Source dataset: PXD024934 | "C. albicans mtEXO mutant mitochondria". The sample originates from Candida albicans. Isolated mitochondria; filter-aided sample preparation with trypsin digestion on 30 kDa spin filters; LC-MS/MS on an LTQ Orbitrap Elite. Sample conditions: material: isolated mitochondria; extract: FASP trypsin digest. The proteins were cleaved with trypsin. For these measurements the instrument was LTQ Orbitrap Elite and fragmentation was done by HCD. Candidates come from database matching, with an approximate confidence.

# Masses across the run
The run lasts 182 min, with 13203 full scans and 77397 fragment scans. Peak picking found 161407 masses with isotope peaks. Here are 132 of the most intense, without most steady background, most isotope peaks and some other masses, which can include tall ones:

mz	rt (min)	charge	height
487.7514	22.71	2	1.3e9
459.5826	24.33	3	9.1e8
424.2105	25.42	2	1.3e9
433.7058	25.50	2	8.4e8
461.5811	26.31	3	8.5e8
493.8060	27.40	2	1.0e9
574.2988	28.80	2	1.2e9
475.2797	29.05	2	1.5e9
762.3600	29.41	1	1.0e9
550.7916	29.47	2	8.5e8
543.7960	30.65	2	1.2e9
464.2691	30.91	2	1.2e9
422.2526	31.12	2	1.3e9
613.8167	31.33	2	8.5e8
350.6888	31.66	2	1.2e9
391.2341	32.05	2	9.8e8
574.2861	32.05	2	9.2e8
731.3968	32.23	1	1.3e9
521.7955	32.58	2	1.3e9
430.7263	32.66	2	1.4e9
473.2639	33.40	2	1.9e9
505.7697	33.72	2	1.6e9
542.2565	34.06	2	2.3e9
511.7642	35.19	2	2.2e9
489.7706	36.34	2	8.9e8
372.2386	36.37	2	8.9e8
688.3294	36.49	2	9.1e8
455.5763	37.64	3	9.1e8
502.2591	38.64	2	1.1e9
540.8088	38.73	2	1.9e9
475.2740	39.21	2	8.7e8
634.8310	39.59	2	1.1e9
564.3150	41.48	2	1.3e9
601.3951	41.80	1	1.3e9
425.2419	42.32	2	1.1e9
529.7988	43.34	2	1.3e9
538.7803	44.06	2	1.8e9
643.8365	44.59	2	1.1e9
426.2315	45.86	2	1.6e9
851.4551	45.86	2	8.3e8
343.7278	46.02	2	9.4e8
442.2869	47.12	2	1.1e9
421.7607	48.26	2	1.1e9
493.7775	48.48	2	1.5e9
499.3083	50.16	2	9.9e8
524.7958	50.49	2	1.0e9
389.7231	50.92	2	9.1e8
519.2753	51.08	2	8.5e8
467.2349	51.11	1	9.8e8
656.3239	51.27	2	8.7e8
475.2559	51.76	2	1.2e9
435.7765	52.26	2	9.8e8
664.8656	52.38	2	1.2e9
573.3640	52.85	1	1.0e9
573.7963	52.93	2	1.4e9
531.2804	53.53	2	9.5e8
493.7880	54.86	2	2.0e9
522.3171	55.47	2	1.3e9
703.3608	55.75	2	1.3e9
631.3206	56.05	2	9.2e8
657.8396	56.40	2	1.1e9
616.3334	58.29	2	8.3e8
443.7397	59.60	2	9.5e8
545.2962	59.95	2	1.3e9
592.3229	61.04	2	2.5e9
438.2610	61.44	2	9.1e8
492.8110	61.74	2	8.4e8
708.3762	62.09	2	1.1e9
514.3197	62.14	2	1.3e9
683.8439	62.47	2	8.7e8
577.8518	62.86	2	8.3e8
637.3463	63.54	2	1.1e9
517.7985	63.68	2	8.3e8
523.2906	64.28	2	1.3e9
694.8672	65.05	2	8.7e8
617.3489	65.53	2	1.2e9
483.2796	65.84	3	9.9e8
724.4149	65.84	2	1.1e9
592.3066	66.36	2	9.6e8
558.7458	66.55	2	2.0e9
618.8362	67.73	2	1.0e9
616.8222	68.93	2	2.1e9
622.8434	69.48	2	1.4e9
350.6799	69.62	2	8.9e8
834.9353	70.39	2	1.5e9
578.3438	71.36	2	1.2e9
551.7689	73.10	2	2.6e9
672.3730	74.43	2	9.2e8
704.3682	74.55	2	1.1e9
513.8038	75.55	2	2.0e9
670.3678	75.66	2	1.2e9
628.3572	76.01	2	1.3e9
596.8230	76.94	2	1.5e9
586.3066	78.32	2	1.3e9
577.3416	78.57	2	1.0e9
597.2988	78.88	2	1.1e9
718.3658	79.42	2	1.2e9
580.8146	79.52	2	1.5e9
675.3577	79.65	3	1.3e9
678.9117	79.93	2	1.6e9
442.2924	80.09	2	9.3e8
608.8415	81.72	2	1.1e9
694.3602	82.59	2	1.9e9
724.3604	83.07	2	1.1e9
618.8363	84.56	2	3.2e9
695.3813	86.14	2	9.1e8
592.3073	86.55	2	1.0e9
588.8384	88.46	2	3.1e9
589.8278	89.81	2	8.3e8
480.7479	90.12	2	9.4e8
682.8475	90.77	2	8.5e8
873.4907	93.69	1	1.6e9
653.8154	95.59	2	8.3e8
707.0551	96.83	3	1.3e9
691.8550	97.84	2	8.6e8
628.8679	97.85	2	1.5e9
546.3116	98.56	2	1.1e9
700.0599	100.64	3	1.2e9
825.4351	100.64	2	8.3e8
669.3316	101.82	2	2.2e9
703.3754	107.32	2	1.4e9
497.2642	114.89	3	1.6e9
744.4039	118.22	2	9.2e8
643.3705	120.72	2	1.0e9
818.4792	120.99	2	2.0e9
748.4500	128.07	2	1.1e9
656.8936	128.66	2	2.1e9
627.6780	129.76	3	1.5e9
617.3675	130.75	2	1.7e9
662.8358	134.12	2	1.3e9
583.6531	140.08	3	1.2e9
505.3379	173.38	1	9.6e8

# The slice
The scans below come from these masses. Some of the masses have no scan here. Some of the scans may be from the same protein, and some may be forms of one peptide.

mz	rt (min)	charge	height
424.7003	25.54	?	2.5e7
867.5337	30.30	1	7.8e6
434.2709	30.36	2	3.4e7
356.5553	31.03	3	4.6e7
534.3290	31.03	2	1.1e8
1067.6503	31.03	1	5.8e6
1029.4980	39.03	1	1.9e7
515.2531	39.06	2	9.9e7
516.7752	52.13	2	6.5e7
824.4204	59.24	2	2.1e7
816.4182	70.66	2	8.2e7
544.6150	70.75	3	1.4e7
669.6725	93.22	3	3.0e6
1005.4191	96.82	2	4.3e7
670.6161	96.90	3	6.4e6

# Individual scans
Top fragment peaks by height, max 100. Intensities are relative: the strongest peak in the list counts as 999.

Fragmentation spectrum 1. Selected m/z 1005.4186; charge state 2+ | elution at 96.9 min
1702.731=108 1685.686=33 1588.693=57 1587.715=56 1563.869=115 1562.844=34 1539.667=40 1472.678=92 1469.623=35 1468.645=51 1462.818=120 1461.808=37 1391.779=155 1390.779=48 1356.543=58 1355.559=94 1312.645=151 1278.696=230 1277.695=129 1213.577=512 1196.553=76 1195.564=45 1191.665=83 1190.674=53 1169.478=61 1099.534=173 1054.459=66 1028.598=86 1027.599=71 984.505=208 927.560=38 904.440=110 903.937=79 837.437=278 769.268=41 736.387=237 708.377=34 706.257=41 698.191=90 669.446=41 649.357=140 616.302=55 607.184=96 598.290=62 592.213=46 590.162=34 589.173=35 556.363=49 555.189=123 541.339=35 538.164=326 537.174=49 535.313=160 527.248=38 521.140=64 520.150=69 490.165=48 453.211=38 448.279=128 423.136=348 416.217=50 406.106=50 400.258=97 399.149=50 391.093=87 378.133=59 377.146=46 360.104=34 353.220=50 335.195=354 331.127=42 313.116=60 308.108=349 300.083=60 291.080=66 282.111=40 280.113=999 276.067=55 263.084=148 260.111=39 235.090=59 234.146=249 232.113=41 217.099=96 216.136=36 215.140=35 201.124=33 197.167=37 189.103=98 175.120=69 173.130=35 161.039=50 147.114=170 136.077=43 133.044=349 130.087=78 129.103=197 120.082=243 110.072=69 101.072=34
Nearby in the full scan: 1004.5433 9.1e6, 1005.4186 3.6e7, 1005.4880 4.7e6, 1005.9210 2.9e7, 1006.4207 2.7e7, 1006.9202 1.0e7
Peptide call: C(cam)FDDC(cam)VNDFTSNSLTSK
Reliability: very strong
Protein: Mitochondrial import inner membrane translocase subunit TIM9 (FOB64_002143, A0A8H6F4R0)
Fragment annotation:
Imm-F: 120.082
y1-H2O: 129.103
y1-NH3: 130.087
a1: 133.044
y1: 147.114
int SL-CO: 173.130
int SL: 201.124
int LT: 215.140
y2-H2O: 216.136
y2: 234.146
int DC(cam): 276.067
a2: 280.113
b2: 308.108
y3: 335.195
int NDF: 377.146
int FDD: 378.133
int DDC(cam): 391.093
int NSLT: 416.217
b3: 423.136
y4: 448.279
int DDC(cam)V: 490.165
b4-H2O: 520.150
y5: 535.313
b4: 538.164
y11-H2O++: 598.290
y6: 649.357
b5: 698.191
y7: 736.387
y8: 837.437
y9: 984.505
y10: 1099.534
y11-H2O: 1195.564
y11-NH3: 1196.553
y11: 1213.577
y12: 1312.645
y13: 1472.678
y14: 1587.715
y15: 1702.731

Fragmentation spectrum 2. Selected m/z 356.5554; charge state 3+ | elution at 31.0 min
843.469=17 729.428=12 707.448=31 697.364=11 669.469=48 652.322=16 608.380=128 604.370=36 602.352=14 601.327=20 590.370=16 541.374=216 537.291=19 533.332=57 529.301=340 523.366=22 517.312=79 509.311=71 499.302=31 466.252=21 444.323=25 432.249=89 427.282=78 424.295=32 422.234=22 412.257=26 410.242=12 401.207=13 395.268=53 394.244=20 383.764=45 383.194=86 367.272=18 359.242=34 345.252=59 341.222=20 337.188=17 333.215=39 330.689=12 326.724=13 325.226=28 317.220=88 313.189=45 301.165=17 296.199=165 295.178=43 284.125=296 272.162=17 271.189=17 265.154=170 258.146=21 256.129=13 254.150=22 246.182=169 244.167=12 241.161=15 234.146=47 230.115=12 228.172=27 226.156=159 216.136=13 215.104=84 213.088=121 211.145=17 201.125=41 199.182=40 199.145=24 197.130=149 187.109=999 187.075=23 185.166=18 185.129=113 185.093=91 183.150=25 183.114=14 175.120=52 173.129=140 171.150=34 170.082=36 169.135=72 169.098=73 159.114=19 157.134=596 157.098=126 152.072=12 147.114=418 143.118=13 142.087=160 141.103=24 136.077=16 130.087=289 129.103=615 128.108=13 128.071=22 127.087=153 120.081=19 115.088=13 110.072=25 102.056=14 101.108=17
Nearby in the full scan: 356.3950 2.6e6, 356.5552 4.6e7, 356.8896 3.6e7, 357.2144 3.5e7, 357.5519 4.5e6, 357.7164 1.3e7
Peptide call: DVSPKPVVVK
Reliability: very strong
Protein: Large ribosomal subunit protein eL8B (RPL8B, Q5ANA1) (or a close relative)
Fragment annotation:
Imm-K: 101.108
y1-H2O: 129.103
y1-NH3: 130.087
y1: 147.114
y3++: 173.129
a2: 187.109
b2: 215.104
y2-H2O: 228.172
y2: 246.182
y5++: 271.189
b3-H2O: 284.125
int SPK-H2O: 295.178
int PVV: 296.199
int SPK: 313.189
int KPV: 325.226
y6-NH3++: 326.724
y3: 345.252
y7++: 383.764
int PVVV: 395.268
int SPKP: 410.242
int VSPK: 412.257
int KPVV: 424.295
y8++: 427.282
y4: 444.323
y5: 541.374
y6: 669.469

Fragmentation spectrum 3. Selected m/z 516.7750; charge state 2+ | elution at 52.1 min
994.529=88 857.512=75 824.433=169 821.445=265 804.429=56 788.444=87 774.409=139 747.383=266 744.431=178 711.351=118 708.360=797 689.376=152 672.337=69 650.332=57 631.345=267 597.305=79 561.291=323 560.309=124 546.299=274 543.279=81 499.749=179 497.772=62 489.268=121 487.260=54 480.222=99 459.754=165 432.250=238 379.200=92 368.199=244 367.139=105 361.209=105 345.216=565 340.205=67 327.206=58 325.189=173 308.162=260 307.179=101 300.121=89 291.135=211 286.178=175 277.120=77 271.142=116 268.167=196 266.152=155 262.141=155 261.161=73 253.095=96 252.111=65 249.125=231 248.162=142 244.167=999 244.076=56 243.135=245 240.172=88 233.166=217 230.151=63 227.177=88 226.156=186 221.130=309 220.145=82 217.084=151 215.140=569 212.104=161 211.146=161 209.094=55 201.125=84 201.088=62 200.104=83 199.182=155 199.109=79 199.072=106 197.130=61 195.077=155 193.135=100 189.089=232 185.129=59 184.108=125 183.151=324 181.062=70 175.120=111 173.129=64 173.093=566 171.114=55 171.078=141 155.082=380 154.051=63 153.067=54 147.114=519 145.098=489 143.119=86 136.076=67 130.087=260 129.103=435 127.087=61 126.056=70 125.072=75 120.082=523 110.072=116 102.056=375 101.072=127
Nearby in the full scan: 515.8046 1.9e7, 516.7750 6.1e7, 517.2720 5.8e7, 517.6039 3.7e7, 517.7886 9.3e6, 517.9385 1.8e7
Peptide call: NPLFESTPK
Reliability: very strong
Protein: Large ribosomal subunit protein eL8B (RPL8B, Q5ANA1) (or a close relative)
Fragment annotation:
Imm-E: 102.056
Imm-F: 120.082
y1-H2O: 129.103
y1-NH3: 130.087
y1: 147.114
a2: 184.108
b2-NH3: 195.077
b2: 212.104
y2-H2O: 226.156
y2: 244.167
b3-H2O: 307.179
b3-NH3: 308.162
b3: 325.189
y3-H2O: 327.206
y3: 345.216
y4: 432.250
y8++: 459.754
int PLFE: 487.260
y5-H2O: 543.279
y5: 561.291
y6: 708.360
y7: 821.445
Probable co-eluting peptide: TALLAAGAVDK, charge 2, m/z 515.31; its peaks: b2 173.093, y2 262.141, b3 286.178, y3 361.209, y5 489.268, y6 560.309, y7 631.345, y8 744.431, y9 857.512

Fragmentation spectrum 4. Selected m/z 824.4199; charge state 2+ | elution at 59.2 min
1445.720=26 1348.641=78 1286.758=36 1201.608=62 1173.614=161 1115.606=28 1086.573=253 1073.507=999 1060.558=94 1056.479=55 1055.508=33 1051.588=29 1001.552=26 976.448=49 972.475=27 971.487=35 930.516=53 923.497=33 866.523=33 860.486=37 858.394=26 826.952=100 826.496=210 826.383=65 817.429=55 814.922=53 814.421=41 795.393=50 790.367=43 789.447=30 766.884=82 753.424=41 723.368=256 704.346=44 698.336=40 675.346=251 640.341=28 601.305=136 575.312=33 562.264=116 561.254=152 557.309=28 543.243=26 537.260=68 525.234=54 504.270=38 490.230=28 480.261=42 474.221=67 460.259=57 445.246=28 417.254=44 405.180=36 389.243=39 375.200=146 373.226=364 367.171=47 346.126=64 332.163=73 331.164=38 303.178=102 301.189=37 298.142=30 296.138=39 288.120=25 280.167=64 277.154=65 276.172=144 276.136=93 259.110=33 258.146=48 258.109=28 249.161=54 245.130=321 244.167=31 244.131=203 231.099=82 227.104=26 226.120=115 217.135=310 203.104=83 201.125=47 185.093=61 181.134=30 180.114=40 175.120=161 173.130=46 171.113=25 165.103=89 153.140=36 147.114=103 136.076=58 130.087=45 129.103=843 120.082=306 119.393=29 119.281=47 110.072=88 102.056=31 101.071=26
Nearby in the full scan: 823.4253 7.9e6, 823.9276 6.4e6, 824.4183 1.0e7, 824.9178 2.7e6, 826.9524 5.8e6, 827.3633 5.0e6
Peptide call: FQEQNALLM(ox)QQGPK
Reliability: very strong
Protein: Mitochondrial import inner membrane translocase subunit TIM9 (FOB64_002143, A0A8H6F4R0)
Fragment annotation:
Imm-Q: 101.071
Imm-E: 102.056
Imm-F: 120.082
y1-H2O: 129.103
y1-NH3: 130.087
y1: 147.114
y2: 244.167
b2-NH3: 259.110
b2: 276.136
y3: 301.189
b3: 405.180
y5: 557.309
y6-CH4SO: 640.341
y6: 704.346
y7: 817.429
y8: 930.516
y9: 1001.552
b9-H2O: 1073.507
Probable co-eluting peptide: TEDKSPEAITADLEK, charge 2, m/z 823.91; its peaks: b2 231.099, b3 346.126, y3 389.243, b4 474.221, y4 504.270, b5 561.254, b8 858.394, y10 1086.573, y11 1173.614

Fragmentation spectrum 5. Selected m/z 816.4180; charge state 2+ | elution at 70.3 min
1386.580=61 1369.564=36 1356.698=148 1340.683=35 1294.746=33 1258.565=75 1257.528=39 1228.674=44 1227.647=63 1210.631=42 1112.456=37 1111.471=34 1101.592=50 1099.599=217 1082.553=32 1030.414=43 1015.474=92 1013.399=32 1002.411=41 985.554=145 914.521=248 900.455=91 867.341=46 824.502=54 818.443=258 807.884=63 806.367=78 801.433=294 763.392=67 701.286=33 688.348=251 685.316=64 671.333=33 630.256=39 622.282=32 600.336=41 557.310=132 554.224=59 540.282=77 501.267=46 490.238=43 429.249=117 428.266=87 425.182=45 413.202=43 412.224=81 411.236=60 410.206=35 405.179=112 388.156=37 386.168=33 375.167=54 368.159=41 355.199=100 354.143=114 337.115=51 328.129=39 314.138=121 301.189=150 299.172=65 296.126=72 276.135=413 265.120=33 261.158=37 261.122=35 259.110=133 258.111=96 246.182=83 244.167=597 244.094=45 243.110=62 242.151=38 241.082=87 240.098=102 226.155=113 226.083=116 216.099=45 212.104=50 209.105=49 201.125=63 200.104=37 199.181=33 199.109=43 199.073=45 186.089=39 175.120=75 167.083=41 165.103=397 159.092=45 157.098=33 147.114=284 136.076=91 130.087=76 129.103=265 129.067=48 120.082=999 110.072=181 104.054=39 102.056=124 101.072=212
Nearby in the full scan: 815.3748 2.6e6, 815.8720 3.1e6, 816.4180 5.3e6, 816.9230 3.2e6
Compared with scan 4, the neutral mass is about 16.00 Da lighter. The peaks in common include scan 4's b2, b3, y1, y2, y3 and y5. Shifted by that mass: that scan's y6 to 688.348, y7 to 801.433, y8 to 914.521, y9 to 985.554.
Peptide call: FQEQNALLMQQGPK
Reliability: very strong
Protein: Mitochondrial import inner membrane translocase subunit TIM9 (FOB64_002143, A0A8H6F4R0)
Fragment annotation:
Imm-Q: 101.072
Imm-E: 102.056
Imm-M: 104.054
Imm-F: 120.082
y1-H2O: 129.103
y1-NH3: 130.087
y1: 147.114
int NA: 186.089
y2-H2O: 226.155
int QE-H2O: 240.098
int QN: 243.110
y2: 244.167
int QE: 258.111
b2-NH3: 259.110
b2: 276.135
int NAL: 299.172
y3: 301.189
int QEQ-H2O: 368.159
int QEQ: 386.168
b3-NH3: 388.156
b3: 405.179
y4-H2O: 411.236
y4-NH3: 412.224
y4: 429.249
y5-NH3: 540.282
y5: 557.310
b5-NH3: 630.256
y6: 688.348
b6-NH3: 701.286
y7: 801.433
y8: 914.521
y9: 985.554
y10: 1099.599
y11-NH3: 1210.631
y12: 1356.698

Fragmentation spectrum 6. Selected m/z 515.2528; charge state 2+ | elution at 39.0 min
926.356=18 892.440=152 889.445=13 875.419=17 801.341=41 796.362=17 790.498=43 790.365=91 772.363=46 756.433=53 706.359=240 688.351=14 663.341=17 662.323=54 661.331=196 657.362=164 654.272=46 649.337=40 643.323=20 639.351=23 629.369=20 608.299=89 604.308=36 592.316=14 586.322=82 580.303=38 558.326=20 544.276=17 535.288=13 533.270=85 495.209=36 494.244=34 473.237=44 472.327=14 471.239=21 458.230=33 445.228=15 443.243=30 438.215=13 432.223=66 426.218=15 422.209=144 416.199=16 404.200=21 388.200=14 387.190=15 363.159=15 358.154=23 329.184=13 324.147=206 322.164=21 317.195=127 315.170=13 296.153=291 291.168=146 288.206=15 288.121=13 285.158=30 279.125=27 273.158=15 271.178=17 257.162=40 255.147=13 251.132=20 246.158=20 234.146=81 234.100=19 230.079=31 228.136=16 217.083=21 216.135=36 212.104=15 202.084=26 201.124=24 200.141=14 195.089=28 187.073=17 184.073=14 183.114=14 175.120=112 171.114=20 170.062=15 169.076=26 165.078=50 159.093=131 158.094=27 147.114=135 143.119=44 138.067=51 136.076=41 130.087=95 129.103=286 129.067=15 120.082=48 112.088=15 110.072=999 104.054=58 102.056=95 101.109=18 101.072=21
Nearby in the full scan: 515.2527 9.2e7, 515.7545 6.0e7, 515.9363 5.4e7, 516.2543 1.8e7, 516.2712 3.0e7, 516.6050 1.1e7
Peptide call: HWGGGIMGSK
Reliability: very strong
Protein: Large ribosomal subunit protein eL8B (RPL8B, Q5ANA1) (or a close relative)
Fragment annotation:
Imm-K: 101.109
Imm-M: 104.054
Imm-H: 110.072
y1-H2O: 129.103
y1-NH3: 130.087
int GI-CO: 143.119
y1: 147.114
Imm-W: 159.093
int GI: 171.114
y2-H2O: 216.135
int GGI: 228.136
y2: 234.146
y3-H2O: 273.158
int GGGI: 285.158
y3: 291.168
a2: 296.153
b2: 324.147
int WGGG: 358.154
b3-H2O: 363.159
y4-H2O: 404.200
y4: 422.209
y9-NH3++: 438.215
b5: 495.209
a6: 580.303
y6: 592.316
b6: 608.299
y7: 649.337
y8-H2O: 688.351
y8: 706.359
b8: 796.362
y9-NH3: 875.419
y9: 892.440

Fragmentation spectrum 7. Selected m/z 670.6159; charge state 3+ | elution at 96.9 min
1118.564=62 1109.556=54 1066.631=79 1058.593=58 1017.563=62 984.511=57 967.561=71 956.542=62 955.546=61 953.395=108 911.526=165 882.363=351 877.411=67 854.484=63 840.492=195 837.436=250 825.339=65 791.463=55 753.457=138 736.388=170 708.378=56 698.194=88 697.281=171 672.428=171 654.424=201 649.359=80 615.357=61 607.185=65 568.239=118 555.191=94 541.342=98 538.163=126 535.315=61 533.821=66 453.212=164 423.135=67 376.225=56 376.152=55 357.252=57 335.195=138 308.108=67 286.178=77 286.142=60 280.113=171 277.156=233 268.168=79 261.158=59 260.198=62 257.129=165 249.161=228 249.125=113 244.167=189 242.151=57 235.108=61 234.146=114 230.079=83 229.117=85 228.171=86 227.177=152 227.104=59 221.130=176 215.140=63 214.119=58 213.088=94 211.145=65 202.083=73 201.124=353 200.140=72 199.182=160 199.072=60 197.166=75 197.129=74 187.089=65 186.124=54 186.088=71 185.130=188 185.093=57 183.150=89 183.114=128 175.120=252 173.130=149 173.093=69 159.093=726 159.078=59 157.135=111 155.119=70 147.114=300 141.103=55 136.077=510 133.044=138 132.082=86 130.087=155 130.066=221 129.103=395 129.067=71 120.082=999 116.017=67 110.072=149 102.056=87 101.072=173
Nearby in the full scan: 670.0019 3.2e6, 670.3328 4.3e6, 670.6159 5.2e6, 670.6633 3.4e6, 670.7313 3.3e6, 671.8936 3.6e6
Same neutral mass as scan 1, in a different charge state and at about the same time. The peaks in common include scan 1's y1, y2, y3, y5, y6, y7, y8 and y9.
Peptide call: C(cam)FDDC(cam)VNDFTSNSLTSK
Reliability: very strong
Protein: Mitochondrial import inner membrane translocase subunit TIM9 (FOB64_002143, A0A8H6F4R0)
Fragment annotation:
Imm-F: 120.082
y1-H2O: 129.103
y1-NH3: 130.087
a1: 133.044
y1: 147.114
y2: 234.146
a2: 280.113
b2: 308.108
y3: 335.195
b3: 423.135
y5: 535.315
b4: 538.163
y6: 649.359
b5: 698.194
y7: 736.388
y8: 837.436
y9: 984.511
Probable co-eluting peptide: KVELALWDTAGQEDYDR, charge 3, m/z 670.33; its peaks: y1 175.120, b2 228.171, y3 453.212, y4 568.239, b6 654.424, y5 697.281, y6 825.339, y7 882.363, y8 953.395

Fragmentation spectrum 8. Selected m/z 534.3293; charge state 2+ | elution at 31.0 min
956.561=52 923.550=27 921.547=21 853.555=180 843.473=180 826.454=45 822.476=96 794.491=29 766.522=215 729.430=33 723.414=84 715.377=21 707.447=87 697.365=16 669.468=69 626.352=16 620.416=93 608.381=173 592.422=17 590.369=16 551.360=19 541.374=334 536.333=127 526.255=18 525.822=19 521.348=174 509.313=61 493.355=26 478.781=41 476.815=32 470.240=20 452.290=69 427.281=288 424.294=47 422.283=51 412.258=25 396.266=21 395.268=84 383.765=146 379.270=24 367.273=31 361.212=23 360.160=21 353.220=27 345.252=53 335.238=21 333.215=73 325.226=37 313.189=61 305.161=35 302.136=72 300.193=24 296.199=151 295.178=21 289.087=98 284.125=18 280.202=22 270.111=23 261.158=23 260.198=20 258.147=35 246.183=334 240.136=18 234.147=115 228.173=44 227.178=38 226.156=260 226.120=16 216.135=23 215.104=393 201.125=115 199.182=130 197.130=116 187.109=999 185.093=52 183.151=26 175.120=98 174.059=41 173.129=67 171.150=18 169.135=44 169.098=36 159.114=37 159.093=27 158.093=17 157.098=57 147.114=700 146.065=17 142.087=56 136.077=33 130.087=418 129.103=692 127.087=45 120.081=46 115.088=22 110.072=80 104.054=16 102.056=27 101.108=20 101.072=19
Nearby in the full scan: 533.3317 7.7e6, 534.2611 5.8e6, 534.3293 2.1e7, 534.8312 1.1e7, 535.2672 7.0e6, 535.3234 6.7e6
The same neutral mass as scan 2, at another charge and at about the same time. Shared peaks include scan 2's b2, y1, y2, y3, y5, y6, y7++ and y8++.
Peptide call: DVSPKPVVVK
Reliability: very strong
Protein: Large ribosomal subunit protein eL8B (RPL8B, Q5ANA1) (or a close relative)
Fragment annotation:
Imm-K: 101.108
y1-H2O: 129.103
y1-NH3: 130.087
y1: 147.114
int SP-CO: 157.098
int PV-CO: 169.135
int SP: 185.093
a2: 187.109
int PV: 197.130
b2: 215.104
int PK: 226.156
y2-H2O: 228.173
y2: 246.183
b3-H2O: 284.125
int SPK-H2O: 295.178
int PVV: 296.199
b3: 302.136
int SPK: 313.189
int KPV: 325.226
y6++: 335.238
y3: 345.252
y7++: 383.765
int PVVV: 395.268
int VSPK: 412.258
int KPVV: 424.294
y8++: 427.281
y9++: 476.815
int PKPVV: 521.348
y5: 541.374
int PKPVVV: 620.416
y6: 669.468
b7: 723.414
y7: 766.522
b8: 822.476
y8: 853.555
b9: 921.547

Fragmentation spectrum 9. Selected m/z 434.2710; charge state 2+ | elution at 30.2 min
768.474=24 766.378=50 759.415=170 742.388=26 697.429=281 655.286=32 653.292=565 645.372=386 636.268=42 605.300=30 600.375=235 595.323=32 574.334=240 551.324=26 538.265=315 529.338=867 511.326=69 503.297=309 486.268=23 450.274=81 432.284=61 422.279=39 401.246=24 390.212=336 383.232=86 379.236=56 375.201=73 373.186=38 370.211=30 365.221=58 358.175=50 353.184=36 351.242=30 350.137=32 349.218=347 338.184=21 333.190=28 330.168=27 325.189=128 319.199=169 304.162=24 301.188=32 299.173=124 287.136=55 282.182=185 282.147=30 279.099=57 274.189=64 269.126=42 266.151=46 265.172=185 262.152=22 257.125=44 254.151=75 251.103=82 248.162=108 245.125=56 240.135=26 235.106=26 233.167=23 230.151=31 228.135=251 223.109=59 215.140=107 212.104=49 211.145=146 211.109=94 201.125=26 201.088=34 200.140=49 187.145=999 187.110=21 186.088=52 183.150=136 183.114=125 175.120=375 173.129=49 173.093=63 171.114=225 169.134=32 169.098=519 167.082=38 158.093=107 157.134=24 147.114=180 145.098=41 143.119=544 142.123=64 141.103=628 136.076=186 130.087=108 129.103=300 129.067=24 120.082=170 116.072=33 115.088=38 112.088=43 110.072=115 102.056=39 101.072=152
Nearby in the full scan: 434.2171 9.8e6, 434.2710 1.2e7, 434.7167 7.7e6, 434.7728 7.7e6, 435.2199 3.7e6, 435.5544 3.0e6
Peptide call: VAPAPLATK
Reliability: very strong
Protein: Large ribosomal subunit protein eL8B (RPL8B, Q5ANA1) (or a close relative)
Fragment annotation:
y1-H2O: 129.103
y1-NH3: 130.087
a2: 143.119
y1: 147.114
b2: 171.114
y2-H2O: 230.151
int APA: 240.135
y2: 248.162
y5++: 265.172
int PAP: 266.151
int APL: 282.182
y3-H2O: 301.188
y3: 319.199
y7++: 349.218
int PAPL: 379.236
int PLAT: 383.232
y4: 432.284
int PAPLA: 450.274
y5-H2O: 511.326
y5: 529.338
int PAPLAT: 551.324
y6: 600.375
y7: 697.429

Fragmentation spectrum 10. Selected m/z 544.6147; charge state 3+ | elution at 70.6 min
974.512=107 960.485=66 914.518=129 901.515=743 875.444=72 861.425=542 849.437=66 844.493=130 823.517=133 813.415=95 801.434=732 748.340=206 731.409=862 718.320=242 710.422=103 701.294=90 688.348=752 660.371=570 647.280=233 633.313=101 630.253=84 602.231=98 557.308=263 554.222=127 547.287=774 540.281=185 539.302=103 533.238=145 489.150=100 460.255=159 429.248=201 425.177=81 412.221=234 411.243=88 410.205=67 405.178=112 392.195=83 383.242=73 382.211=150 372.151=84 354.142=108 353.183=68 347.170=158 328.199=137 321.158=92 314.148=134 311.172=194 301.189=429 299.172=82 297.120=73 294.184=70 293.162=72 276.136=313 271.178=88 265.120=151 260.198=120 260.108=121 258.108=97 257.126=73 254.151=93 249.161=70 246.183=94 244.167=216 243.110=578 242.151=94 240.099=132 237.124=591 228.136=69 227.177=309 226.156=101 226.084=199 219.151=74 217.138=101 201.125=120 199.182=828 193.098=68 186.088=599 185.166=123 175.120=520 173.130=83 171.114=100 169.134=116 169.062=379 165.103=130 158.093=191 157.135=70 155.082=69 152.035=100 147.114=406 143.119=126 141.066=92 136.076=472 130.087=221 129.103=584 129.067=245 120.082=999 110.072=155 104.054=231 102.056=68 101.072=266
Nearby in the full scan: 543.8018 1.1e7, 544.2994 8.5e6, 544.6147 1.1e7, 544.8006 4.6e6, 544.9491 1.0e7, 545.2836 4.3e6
The same neutral mass as scan 5, in a different charge state and at about the same time. Shared peaks include that scan's y1, y2, y3, y4, y5, y6, y7 and y8.
Peptide call: FQEQNALLMQQGPK
Reliability: very strong
Protein: Mitochondrial import inner membrane translocase subunit TIM9 (FOB64_002143, A0A8H6F4R0)
Fragment annotation:
Imm-Q: 101.072
Imm-E: 102.056
Imm-M: 104.054
Imm-F: 120.082
y1-H2O: 129.103
y1-NH3: 130.087
y1: 147.114
y2-H2O: 226.156
y2: 244.167
b2: 276.136
int NAL: 299.172
y3: 301.189
int QNA: 314.148
int EQN-H2O: 354.142
int EQN: 372.151
b3: 405.178
y4-NH3: 412.221
y4: 429.248
b4: 533.238
y5-NH3: 540.281
y5: 557.308
b5-NH3: 630.253
b5: 647.280
y6: 688.348
b6-NH3: 701.294
b6: 718.320
y7: 801.434
y8: 914.518
Probable co-eluting peptide: IIIDDEELK, charge 2, m/z 544.30; its peaks: b2 227.177, y2 260.198, y5 633.313, y6 748.340, y7 861.425, y8 974.512

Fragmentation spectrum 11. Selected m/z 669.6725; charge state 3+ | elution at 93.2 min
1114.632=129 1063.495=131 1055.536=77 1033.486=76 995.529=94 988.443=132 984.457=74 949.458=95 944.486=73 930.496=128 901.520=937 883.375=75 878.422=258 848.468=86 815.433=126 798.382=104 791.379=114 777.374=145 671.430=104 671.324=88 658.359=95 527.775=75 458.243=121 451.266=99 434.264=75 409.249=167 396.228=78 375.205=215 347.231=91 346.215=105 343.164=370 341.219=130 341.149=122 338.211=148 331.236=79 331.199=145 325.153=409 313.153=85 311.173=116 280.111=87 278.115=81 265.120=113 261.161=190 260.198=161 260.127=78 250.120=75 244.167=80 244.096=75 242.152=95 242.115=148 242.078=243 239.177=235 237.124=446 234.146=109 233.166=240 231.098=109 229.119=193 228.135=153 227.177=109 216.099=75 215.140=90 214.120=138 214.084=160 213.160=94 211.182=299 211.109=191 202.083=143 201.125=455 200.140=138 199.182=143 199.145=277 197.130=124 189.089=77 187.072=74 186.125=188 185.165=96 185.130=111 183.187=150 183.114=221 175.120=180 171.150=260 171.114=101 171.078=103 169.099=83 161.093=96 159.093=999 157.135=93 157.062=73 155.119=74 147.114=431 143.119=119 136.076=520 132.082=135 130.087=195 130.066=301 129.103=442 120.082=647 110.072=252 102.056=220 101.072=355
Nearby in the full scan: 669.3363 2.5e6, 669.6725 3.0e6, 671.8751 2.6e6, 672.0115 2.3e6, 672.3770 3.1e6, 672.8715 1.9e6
Peptide call: TSAVAALTEVNSADEAELSK via the M+1 peak
Reliability: strong
Protein: Large ribosomal subunit protein eL8B (RPL8B, Q5ANA1) (or a close relative)
Fragment annotation:
Imm-E: 102.056
y1-H2O: 129.103
y1-NH3: 130.087
y1: 147.114
a2: 161.093
b2-H2O: 171.078
b2: 189.089
y2: 234.146
b3-H2O: 242.115
b3: 260.127
y3: 347.231
y7: 791.379
y9: 949.458
y10: 1063.495

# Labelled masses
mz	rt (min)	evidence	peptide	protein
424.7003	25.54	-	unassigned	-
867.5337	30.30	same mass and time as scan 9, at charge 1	VAPAPLATK	RPL8B (or a close relative)
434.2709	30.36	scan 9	VAPAPLATK	RPL8B (or a close relative)
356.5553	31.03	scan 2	DVSPKPVVVK	RPL8B (or a close relative)
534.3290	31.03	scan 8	DVSPKPVVVK	RPL8B (or a close relative)
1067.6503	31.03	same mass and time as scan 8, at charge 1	DVSPKPVVVK	RPL8B (or a close relative)
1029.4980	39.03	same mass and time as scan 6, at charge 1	HWGGGIMGSK	RPL8B (or a close relative)
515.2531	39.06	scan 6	HWGGGIMGSK	RPL8B (or a close relative)
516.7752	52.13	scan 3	NPLFESTPK	RPL8B (or a close relative)
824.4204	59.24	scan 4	FQEQNALLM(ox)QQGPK	Mitochondrial import inner membrane translocase subunit TIM9 (A0A8H6F4R0)
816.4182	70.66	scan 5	FQEQNALLMQQGPK	Mitochondrial import inner membrane translocase subunit TIM9 (A0A8H6F4R0)
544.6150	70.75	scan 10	FQEQNALLMQQGPK	Mitochondrial import inner membrane translocase subunit TIM9 (A0A8H6F4R0)
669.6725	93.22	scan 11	TSAVAALTEVNSADEAELSK via the M+1 peak	RPL8B (or a close relative)
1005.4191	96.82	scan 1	C(cam)FDDC(cam)VNDFTSNSLTSK	Mitochondrial import inner membrane translocase subunit TIM9 (A0A8H6F4R0)
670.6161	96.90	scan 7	C(cam)FDDC(cam)VNDFTSNSLTSK	Mitochondrial import inner membrane translocase subunit TIM9 (A0A8H6F4R0)

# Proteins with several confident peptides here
- Scans 1, 4, 5, 7 and 10: 2 peptides of Mitochondrial import inner membrane translocase subunit TIM9 (FOB64_002143, A0A8H6F4R0). These scans cover residues 514-530 and 553-566 of its 566 residues.
- Scans 2, 3, 6, 8, 9 and 11: 5 peptides of Large ribosomal subunit protein eL8B (RPL8B, Q5ANA1). These scans cover residues 8-16, 25-33, 125-134, 195-214 and 233-242 of its 262 residues. Each could also come from a close relative.